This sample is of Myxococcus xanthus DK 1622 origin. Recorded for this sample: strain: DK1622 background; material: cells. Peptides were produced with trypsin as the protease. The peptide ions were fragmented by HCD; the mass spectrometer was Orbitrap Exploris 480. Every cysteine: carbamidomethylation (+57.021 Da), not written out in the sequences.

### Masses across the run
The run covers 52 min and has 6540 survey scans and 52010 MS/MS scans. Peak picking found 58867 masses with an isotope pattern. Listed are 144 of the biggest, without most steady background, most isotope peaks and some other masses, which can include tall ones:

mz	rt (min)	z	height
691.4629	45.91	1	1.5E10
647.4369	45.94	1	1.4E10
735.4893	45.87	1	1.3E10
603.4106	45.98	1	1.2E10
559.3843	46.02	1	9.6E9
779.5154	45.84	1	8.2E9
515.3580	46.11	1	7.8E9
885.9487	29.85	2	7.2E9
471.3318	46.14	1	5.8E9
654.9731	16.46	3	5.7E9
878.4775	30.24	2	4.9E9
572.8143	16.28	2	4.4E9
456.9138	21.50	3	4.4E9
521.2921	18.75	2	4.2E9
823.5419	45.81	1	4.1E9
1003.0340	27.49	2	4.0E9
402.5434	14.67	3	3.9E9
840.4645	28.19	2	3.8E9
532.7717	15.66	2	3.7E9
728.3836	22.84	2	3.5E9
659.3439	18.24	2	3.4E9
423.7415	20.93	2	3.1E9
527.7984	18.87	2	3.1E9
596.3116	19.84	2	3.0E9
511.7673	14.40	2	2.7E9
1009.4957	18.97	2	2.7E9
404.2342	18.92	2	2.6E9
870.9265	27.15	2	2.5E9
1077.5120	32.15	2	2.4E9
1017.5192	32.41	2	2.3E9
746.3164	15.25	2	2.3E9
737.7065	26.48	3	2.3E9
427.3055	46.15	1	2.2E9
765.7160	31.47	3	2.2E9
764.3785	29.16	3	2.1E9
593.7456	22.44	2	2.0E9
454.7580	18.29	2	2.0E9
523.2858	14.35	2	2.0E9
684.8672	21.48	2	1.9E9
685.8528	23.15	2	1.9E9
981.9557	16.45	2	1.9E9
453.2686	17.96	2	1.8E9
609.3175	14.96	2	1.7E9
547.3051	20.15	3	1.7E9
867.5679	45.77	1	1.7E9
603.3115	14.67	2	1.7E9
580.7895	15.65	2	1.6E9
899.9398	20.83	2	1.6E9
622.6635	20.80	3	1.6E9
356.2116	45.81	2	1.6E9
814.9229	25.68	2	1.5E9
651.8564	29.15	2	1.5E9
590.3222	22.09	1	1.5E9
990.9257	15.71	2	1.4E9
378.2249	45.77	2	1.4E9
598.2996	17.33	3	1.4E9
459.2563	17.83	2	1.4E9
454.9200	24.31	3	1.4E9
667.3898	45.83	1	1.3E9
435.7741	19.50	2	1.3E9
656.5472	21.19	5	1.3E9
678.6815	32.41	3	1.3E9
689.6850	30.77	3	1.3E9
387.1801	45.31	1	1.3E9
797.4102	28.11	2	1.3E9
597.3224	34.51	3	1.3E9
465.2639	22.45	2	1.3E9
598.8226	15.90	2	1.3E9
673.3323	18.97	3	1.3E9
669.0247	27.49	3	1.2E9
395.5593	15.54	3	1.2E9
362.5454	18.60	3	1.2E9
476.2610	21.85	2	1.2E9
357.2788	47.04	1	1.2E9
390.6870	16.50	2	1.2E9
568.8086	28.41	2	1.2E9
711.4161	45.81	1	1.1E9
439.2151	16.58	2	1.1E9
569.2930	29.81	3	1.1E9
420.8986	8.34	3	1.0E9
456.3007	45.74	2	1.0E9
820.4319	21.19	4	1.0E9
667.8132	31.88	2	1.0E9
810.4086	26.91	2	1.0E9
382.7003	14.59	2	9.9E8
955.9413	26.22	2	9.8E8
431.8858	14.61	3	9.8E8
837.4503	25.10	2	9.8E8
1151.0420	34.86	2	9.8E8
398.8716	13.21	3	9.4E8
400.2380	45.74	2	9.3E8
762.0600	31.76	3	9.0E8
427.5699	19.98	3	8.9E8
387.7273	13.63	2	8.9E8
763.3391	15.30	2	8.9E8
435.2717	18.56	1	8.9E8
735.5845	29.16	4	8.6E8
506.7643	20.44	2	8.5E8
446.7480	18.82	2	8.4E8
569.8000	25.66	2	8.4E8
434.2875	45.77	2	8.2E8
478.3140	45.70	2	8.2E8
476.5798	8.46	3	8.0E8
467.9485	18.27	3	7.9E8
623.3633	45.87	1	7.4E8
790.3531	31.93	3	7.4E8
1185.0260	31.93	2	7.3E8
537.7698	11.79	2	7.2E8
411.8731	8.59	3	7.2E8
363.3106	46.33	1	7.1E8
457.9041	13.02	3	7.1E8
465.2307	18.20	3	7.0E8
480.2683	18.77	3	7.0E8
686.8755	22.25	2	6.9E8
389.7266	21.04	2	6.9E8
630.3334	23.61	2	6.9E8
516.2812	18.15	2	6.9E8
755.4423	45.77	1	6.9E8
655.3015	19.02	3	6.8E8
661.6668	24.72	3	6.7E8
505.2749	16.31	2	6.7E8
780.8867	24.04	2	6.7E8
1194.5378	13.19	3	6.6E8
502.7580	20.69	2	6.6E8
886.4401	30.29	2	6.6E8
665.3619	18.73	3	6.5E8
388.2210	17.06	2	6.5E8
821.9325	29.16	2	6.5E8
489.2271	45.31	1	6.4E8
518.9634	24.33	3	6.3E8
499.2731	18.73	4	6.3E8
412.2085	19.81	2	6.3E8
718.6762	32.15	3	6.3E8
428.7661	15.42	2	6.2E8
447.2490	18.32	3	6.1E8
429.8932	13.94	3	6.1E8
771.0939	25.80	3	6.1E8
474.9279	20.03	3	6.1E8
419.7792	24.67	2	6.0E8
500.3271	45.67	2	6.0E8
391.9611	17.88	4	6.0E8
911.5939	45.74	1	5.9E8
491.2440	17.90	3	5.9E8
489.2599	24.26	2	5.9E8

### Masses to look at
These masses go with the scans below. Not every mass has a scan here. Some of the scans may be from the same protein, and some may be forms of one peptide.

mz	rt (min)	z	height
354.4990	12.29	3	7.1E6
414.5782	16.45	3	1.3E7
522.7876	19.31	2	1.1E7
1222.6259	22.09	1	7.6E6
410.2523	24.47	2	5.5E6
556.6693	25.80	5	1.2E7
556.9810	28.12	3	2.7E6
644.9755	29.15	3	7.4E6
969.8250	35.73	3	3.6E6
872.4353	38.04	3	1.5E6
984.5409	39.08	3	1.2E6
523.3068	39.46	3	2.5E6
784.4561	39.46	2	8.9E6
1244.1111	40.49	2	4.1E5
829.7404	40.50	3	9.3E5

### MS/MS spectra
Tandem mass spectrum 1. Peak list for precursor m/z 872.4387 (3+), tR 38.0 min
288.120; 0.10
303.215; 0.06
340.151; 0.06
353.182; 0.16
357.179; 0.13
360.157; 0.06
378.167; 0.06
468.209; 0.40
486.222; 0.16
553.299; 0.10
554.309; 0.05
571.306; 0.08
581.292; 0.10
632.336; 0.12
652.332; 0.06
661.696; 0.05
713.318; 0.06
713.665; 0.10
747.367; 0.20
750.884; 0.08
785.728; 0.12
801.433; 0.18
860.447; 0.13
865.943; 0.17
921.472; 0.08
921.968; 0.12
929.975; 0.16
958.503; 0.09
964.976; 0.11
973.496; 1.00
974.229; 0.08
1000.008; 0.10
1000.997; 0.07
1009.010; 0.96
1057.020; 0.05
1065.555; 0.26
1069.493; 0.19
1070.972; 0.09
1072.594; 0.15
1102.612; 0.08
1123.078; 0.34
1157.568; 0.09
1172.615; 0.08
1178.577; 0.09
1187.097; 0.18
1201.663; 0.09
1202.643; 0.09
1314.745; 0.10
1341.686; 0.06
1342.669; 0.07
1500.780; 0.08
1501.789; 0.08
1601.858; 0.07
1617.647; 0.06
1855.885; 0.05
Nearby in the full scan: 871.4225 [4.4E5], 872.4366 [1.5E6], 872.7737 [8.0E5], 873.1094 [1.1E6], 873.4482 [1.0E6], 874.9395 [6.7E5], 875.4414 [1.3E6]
Assignment: EIQDLASQETGELEVLLDEAERK (99%)
From: Replicative DNA helicase (dnaB, Q1D285)
Annotated peaks: 288.120 -> internal ETG | 303.215 -> y2 | 353.182 -> b3-H2O | 357.179 -> internal IQD | 468.209 -> b4-H2O | 486.222 -> b4 | 581.292 -> b5-H2O | 632.336 -> y5 | 652.332 -> b6-H2O | 747.367 -> y6 | 750.884 -> y13²⁺ | 801.433 -> y14²⁺ | 860.447 -> y7 | 865.943 -> y15²⁺ | 921.472 -> y16-NH3²⁺ | 921.968 -> y16-NH3²⁺ isotope | 929.975 -> y16²⁺ | 964.976 -> y17-NH3²⁺ | 973.496 -> y17²⁺ | 1000.008 -> y18-H2O²⁺ | 1009.010 -> y18²⁺ | 1057.020 -> y19-NH3²⁺ | 1065.555 -> y19²⁺ | 1072.594 -> y9 | 1123.078 -> y20²⁺ | 1178.577 -> y21-NH3²⁺ | 1187.097 -> y21²⁺ | 1201.663 -> y10 | 1314.745 -> y11 | 1500.780 -> y13 | 1501.789 -> y13 isotope | 1601.858 -> y14

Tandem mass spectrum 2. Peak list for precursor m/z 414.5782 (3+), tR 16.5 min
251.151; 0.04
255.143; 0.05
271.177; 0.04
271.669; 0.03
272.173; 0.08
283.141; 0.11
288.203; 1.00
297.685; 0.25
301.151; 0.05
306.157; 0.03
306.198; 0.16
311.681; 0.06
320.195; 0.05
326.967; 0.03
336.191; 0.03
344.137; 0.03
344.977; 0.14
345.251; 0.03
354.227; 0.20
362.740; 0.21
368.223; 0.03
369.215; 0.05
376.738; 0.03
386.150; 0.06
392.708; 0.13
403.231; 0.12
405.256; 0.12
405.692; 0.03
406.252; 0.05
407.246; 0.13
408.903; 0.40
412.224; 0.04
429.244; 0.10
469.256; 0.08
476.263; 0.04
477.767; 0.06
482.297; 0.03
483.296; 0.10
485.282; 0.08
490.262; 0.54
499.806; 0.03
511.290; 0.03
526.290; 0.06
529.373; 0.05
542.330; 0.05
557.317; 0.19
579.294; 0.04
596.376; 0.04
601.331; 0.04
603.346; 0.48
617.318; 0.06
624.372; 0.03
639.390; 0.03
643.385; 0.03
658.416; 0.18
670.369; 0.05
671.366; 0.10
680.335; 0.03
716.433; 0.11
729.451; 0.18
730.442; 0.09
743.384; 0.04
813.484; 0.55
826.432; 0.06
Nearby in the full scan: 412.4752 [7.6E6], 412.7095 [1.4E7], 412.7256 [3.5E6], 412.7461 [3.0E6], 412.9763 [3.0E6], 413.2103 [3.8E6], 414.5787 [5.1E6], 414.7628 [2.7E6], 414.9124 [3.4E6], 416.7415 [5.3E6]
Assignment: KDGKPLLSDLR (99%)
From: Replicative DNA helicase (dnaB, Q1D285)
Annotated peaks: 255.143 -> b5-NH3²⁺ | 271.177 -> y2-NH3 | 283.141 -> b3-H2O | 288.203 -> y2 | 301.151 -> b3 | 311.681 -> b6-NH3²⁺ | 320.195 -> b6²⁺ | 368.223 -> b7-NH3²⁺ | 376.738 -> b7²⁺ | 403.231 -> y3 | 407.246 -> y7²⁺ | 408.903 -> prec-NH3³⁺ | 412.224 -> b4-NH3 | 429.244 -> b4 | 469.256 -> b9-NH3²⁺ | 477.767 -> b9²⁺ | 490.262 -> y4 | 499.806 -> y9²⁺ | 526.290 -> internal PLLSD | 557.317 -> y10²⁺ | 603.346 -> y5 | 716.433 -> y6 | 813.484 -> y7
Likely interfering peptide: VAEAIVVK, 2+, precursor 414.76. Ions: 345.251 -> y3 | 529.373 -> y5 | 658.416 -> y6 | 729.451 -> y7

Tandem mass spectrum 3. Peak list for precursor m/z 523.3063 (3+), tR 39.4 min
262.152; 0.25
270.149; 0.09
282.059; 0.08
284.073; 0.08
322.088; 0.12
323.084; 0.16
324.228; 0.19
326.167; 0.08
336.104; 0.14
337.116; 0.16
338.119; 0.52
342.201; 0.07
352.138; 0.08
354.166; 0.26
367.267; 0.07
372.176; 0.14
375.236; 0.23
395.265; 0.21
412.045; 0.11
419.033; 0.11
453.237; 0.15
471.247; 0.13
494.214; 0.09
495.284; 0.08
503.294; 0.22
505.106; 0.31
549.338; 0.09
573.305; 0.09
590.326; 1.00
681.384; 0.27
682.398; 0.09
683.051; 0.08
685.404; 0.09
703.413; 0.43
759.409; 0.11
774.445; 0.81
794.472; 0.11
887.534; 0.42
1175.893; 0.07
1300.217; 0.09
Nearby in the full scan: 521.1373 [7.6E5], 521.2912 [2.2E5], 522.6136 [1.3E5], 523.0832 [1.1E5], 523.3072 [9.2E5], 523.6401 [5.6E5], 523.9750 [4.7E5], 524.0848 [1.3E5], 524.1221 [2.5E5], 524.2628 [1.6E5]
Assignment: ELEVPIIALSQLSR (99%)
From: Replicative DNA helicase (dnaB, Q1D285)
Annotated peaks: 262.152 -> y2 | 324.228 -> internal PII | 342.201 -> internal LEV | 354.166 -> b3-H2O | 372.176 -> b3 | 375.236 -> y3 | 395.265 -> internal PIIA | 453.237 -> b4-H2O | 471.247 -> b4 | 503.294 -> y4 | 549.338 -> y10²⁺ | 573.305 -> y5-NH3 | 590.326 -> y5 | 681.384 -> b6 | 685.404 -> y6-H2O | 703.413 -> y6 | 774.445 -> y7 | 794.472 -> b7 | 887.534 -> y8

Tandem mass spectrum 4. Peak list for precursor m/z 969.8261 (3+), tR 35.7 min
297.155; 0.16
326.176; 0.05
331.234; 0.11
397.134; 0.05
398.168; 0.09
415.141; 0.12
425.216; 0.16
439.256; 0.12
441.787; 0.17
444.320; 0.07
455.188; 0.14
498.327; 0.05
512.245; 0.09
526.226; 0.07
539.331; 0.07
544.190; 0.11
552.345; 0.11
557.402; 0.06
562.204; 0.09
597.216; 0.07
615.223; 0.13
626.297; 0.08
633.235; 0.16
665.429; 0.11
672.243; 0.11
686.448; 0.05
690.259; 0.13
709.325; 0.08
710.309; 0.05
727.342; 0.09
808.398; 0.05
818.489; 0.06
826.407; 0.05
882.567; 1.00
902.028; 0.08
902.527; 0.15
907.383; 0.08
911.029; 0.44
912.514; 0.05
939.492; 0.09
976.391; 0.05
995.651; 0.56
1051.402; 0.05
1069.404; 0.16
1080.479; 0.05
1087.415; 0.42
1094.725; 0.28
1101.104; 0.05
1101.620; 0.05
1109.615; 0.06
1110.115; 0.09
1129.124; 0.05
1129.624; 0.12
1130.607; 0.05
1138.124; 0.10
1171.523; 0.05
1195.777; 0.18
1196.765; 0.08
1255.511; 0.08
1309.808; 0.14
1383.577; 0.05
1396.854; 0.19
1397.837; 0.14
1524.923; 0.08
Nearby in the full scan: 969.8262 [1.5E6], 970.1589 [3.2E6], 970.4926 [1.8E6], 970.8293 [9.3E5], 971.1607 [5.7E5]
Assignment: ETSDEAGPDGQPAQQSNTVIPVELIIAK (99%)
From: Replicative DNA helicase (dnaB, Q1D285)
Annotated peaks: 297.155 -> internal QPA | 331.234 -> y3 | 398.168 -> internal PDGQ | 415.141 -> b4-H2O | 425.216 -> internal QPAQ | 439.256 -> internal IPVE | 441.787 -> y8²⁺ | 444.320 -> y4 | 498.327 -> y9²⁺ | 512.245 -> internal PAQQS | 544.190 -> b5-H2O | 552.345 -> internal PVELI | 557.402 -> y5 | 562.204 -> b5 | 615.223 -> b6-H2O | 633.235 -> b6 | 665.429 -> internal PVELII | 672.243 -> b7-H2O | 686.448 -> y6 | 690.259 -> b7 | 882.567 -> y8 | 902.028 -> y17-H2O²⁺ | 902.527 -> y17-NH3²⁺ | 911.029 -> y17²⁺ | 995.651 -> y9 | 1069.404 -> b11-H2O | 1087.415 -> b11 | 1094.725 -> y10 | 1101.104 -> y21-NH3²⁺ | 1109.615 -> y21²⁺ | 1110.115 -> y21²⁺ isotope | 1129.124 -> y22-H2O²⁺ | 1129.624 -> y22-NH3²⁺ | 1138.124 -> y22²⁺ | 1195.777 -> y11 | 1255.511 -> b13 | 1309.808 -> y12 | 1383.577 -> b14 | 1396.854 -> y13 | 1524.923 -> y14

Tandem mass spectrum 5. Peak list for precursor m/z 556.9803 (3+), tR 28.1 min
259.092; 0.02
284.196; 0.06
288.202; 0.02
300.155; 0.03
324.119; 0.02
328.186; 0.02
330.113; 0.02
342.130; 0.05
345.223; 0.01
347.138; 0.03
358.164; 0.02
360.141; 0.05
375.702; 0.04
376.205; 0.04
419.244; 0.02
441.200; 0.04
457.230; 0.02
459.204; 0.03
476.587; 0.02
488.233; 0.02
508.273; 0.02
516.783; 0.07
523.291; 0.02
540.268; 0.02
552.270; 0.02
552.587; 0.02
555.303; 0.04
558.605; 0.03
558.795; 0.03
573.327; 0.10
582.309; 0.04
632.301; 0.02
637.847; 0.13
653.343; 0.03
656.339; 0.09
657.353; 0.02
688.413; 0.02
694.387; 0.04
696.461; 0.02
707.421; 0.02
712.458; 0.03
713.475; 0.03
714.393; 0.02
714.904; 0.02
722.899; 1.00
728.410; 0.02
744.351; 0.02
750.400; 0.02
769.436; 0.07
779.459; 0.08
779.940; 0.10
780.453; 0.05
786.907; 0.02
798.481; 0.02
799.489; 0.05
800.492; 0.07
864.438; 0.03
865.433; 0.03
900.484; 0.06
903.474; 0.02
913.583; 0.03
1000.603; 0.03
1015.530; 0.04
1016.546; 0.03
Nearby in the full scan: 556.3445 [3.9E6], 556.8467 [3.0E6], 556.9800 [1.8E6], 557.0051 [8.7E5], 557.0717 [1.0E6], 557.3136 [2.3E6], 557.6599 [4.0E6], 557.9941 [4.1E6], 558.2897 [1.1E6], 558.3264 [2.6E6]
Assignment: VLGHLVSVGGPAYLMR (90%)
From: Replicative DNA helicase (dnaB, Q1D285)
Annotated peaks: 375.702 -> y6²⁺ | 419.244 -> y3 | 582.309 -> y4 | 653.343 -> y5 | 688.413 -> b7-H2O | 750.400 -> y6 | 864.438 -> y8

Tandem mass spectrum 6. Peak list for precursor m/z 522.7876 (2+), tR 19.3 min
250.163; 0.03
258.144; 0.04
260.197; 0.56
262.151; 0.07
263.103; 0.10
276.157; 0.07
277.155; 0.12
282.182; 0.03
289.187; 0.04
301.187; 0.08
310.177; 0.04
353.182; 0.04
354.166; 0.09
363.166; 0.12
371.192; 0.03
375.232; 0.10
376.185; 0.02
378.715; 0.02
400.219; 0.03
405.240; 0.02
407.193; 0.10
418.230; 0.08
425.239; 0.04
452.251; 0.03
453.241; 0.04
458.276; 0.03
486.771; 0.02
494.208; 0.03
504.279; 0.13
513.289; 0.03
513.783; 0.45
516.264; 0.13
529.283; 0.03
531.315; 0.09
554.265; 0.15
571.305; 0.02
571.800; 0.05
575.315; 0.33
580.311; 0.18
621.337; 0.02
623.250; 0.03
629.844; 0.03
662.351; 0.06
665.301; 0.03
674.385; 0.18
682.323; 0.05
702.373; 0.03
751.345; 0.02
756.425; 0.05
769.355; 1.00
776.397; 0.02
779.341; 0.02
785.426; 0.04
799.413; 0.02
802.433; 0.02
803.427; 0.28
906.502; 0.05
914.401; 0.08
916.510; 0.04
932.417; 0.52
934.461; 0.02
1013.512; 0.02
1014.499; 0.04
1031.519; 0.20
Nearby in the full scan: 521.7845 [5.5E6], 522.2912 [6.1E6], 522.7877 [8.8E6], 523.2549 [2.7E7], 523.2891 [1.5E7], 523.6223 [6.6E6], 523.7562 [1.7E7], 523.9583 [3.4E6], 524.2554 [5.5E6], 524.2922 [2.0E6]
Assignment: QLEVAEISR (99%)
From: Replicative DNA helicase (dnaB, Q1D285)
Annotated peaks: 262.151 -> y2 | 353.182 -> b3-H2O | 354.166 -> b3-NH3 | 371.192 -> b3 | 375.232 -> y3 | 452.251 -> b4-H2O | 453.241 -> b4-NH3 | 504.279 -> y4 | 513.783 -> prec-H2O²⁺ | 575.315 -> y5 | 674.385 -> y6 | 803.427 -> y7 | 916.510 -> y8
Likely interfering peptide: IYSQFMEK, 2+, precursor 523.25. Ions: 276.157 -> y2 | 277.155 -> b2 | 554.265 -> y4 | 682.323 -> y5 | 769.355 -> y6 | 932.417 -> y7

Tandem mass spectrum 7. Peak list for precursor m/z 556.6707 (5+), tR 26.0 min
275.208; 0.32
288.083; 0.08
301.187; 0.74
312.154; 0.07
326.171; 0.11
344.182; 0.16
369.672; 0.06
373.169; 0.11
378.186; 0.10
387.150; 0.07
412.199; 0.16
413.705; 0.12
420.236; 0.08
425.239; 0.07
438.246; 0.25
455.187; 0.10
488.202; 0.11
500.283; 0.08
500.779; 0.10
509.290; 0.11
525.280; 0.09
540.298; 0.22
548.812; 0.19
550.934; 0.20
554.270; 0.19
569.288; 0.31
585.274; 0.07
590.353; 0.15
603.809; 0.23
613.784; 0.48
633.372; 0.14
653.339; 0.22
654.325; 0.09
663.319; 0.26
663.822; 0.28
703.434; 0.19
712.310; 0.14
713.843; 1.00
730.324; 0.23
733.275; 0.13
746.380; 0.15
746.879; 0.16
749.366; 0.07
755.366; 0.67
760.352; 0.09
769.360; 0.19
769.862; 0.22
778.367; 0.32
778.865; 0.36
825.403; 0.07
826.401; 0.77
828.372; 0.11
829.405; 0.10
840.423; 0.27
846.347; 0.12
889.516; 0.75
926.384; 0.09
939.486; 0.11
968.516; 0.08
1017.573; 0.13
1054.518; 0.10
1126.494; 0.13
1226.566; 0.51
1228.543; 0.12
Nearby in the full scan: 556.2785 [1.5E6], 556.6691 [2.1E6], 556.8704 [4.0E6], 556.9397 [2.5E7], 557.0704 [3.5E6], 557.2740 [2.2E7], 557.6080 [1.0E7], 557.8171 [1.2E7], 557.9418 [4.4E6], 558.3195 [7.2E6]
Assignment: unknown
Several fragments fit a peptide of similar m/z: IETVGDDIAWMHPGK, 3+, precursor 556.94. Ions: 301.187 -> y3 | 344.182 -> b3 | 438.246 -> y4 | 569.288 -> y5 | 730.324 -> b7 | 755.366 -> y6 | 826.401 -> y7 | 939.486 -> y8 | 1054.518 -> y9 | 1226.566 -> y11

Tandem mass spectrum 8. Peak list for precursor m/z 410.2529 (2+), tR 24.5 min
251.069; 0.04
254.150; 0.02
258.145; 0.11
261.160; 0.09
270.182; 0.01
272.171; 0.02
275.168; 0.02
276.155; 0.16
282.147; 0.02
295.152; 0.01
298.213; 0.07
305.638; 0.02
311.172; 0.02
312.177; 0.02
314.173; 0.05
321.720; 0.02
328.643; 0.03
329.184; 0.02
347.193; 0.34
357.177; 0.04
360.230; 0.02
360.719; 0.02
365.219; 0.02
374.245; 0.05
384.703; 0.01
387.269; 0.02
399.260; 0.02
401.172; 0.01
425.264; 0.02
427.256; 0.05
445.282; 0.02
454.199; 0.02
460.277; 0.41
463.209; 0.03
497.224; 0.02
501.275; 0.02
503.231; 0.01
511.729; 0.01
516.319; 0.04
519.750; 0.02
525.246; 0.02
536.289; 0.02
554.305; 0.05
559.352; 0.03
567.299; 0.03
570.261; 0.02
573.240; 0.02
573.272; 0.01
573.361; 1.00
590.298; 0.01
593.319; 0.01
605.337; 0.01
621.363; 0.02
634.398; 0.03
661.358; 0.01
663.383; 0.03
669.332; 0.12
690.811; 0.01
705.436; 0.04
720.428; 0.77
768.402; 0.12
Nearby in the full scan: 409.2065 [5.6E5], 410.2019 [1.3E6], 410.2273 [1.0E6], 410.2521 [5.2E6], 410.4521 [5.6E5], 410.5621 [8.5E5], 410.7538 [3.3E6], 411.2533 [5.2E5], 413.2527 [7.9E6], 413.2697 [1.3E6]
Assignment: VFLLAEK (99%)
From: Replicative DNA helicase (dnaB, Q1D285)
Annotated peaks: 258.145 -> y2-H2O | 261.160 -> internal FL | 276.155 -> y2 | 298.213 -> internal LLA | 314.173 -> internal LAE | 329.184 -> y3-H2O | 347.193 -> y3 | 360.230 -> b3 | 360.719 -> y6²⁺ | 374.245 -> internal FLL | 427.256 -> internal LLAE | 445.282 -> internal FLLA | 460.277 -> y4 | 573.361 -> y5 | 720.428 -> y6
Likely interfering peptide: TVLFVDEIHR, 3+, precursor 410.23. Ions: 312.177 -> y2 | 425.264 -> y3 | 554.305 -> y4 | 669.332 -> y5 | 768.402 -> y6

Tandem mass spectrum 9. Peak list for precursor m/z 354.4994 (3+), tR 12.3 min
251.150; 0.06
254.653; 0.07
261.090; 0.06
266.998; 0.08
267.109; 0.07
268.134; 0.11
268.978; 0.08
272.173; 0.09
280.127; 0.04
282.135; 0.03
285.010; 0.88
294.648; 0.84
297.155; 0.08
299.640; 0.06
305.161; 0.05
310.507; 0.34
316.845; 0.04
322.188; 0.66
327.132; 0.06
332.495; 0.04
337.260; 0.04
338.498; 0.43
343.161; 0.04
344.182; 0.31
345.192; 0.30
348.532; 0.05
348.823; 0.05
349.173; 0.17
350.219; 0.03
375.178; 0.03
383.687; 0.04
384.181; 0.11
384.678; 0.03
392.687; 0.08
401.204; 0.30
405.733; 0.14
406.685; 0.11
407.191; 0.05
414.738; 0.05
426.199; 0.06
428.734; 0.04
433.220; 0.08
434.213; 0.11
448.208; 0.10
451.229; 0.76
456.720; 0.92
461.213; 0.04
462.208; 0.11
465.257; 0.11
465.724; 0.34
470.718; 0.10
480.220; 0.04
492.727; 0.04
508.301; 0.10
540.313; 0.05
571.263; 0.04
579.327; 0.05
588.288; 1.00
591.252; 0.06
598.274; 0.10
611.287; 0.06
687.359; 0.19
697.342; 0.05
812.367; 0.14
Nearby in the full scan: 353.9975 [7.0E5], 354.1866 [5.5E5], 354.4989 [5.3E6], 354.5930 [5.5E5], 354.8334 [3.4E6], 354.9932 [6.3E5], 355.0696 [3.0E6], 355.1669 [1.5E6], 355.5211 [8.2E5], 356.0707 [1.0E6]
Assignment: MENVHEFR (99%)
From: Replicative DNA helicase (dnaB, Q1D285)
Annotated peaks: 261.090 -> b2 | 267.109 -> internal HE | 294.648 -> y4²⁺ | 305.161 -> y2-NH3 | 322.188 -> y2 | 343.161 -> internal ENV | 344.182 -> y5²⁺ | 348.823 -> prec-NH3³⁺ | 392.687 -> y6-NH3²⁺ | 401.204 -> y6²⁺ | 433.220 -> y3-H2O | 451.229 -> y3 | 456.720 -> y7-H2O²⁺ | 465.724 -> y7²⁺ | 480.220 -> internal ENVH | 571.263 -> y4-NH3 | 588.288 -> y4 | 687.359 -> y5

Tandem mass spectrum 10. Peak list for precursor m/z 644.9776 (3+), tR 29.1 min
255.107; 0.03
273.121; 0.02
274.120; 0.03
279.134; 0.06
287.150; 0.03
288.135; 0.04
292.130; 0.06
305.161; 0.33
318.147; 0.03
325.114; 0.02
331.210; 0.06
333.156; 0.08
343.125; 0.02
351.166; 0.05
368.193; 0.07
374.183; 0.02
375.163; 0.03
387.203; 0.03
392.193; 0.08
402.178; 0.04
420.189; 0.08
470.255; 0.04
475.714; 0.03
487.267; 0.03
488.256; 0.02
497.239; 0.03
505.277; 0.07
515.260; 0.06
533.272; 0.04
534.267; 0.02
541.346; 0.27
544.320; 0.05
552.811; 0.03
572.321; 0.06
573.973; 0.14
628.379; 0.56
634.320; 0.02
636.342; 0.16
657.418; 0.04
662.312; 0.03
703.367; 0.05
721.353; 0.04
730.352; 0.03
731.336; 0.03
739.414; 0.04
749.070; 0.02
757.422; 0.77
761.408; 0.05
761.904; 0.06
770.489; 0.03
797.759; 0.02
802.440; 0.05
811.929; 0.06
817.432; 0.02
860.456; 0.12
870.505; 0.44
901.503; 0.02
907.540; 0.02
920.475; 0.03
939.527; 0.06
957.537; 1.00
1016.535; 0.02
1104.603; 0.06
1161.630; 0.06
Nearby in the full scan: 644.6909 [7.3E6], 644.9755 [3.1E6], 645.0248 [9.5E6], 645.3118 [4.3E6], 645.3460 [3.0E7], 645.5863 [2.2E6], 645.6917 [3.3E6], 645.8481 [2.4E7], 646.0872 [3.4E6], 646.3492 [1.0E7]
Assignment: ESGSIEQDADVVMFIHR (90%)
From: Replicative DNA helicase (dnaB, Q1D285)
Annotated peaks: 343.125 -> b4-H2O | 572.321 -> y4 | 703.367 -> y5 | 721.353 -> y12-H2O²⁺ | 730.352 -> y12²⁺ | 802.440 -> y6 | 901.503 -> y7 | 1016.535 -> y8

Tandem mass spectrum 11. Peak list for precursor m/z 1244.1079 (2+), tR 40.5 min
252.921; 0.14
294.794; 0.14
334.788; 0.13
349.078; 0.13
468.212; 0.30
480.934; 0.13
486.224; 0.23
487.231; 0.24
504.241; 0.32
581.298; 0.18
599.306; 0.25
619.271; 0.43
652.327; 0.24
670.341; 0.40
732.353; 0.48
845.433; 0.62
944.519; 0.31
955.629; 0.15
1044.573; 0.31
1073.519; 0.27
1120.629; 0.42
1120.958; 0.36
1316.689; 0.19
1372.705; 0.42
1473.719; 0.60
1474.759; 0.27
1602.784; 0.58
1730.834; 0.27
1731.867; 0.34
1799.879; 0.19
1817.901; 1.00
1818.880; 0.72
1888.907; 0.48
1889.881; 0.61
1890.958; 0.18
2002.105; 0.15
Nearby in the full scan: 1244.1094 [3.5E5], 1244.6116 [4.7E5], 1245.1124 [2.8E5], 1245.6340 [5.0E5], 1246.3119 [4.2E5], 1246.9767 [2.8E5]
Compared with scan 1, this peptide measures about 128.09 Da lighter. Recurring here: scan 1's b4. Shifted by that mass: that scan's y5 to 504.241 (y4 here), y6 to 619.271 (y5 here), y7 to 732.353 (y6 here), y9 to 944.519 (y8 here), y13 to 1372.705 (y12 here).
Assignment: EIQDLASQETGELEVLLDEAER (99%)
From: Replicative DNA helicase (dnaB, Q1D285)
Annotated peaks: 468.212 -> b4-H2O | 486.224 -> b4 | 504.241 -> y4 | 581.298 -> b5-H2O | 599.306 -> b5 | 619.271 -> y5 | 652.327 -> b6-H2O | 670.341 -> b6 | 732.353 -> y6 | 845.433 -> y7 | 944.519 -> y8 | 1372.705 -> y12 | 1473.719 -> y13 | 1602.784 -> y14 | 1730.834 -> y15 | 1799.879 -> y16-H2O | 1817.901 -> y16 | 1888.907 -> y17

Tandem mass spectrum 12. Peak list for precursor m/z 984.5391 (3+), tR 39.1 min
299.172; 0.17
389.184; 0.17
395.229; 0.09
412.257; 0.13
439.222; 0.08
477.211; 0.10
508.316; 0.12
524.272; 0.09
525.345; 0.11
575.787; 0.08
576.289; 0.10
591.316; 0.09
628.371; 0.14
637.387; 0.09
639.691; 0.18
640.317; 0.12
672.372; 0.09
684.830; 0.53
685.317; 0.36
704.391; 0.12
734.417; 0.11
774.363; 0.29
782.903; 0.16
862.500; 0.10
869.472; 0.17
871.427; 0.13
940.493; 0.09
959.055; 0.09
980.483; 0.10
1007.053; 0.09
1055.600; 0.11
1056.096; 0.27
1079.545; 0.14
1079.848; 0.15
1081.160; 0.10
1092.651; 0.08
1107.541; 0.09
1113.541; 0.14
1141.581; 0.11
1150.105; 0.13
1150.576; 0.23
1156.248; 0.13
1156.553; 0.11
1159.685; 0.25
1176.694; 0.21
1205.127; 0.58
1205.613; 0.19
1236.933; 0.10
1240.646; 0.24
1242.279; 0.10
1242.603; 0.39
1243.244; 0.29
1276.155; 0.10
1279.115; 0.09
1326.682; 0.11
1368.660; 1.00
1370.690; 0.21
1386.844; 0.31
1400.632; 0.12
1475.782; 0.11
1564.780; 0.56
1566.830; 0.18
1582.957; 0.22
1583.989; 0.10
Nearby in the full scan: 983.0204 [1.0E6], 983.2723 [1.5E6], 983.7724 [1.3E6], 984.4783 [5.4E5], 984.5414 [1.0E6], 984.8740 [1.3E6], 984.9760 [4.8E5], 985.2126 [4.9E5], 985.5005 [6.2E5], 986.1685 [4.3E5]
Assignment: unknown

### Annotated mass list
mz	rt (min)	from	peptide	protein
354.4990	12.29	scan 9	MENVHEFR	dnaB
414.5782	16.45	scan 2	KDGKPLLSDLR	dnaB
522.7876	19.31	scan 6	QLEVAEISR	dnaB
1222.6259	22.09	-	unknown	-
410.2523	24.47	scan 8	VFLLAEK	dnaB
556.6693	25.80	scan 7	unknown	-
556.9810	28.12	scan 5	VLGHLVSVGGPAYLMR	dnaB
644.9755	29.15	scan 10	ESGSIEQDADVVMFIHR	dnaB
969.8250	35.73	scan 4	ETSDEAGPDGQPAQQSNTVIPVELIIAK	dnaB
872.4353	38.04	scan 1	EIQDLASQETGELEVLLDEAERK	dnaB
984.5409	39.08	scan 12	unknown	-
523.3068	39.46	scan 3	ELEVPIIALSQLSR	dnaB
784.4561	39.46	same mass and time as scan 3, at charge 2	ELEVPIIALSQLSR	dnaB
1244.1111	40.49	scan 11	EIQDLASQETGELEVLLDEAER	dnaB
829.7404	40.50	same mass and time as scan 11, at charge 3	EIQDLASQETGELEVLLDEAER	dnaB

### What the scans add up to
- Scans 1, 2, 3, 4, 5, 6, 8, 9, 10 and 11: 10 peptides of Replicative DNA helicase (dnaB, Q1D285). These scans cover residues 1-8, 79-94, 127-156, 339-347, 355-368 and 374-429 of its 456 residues.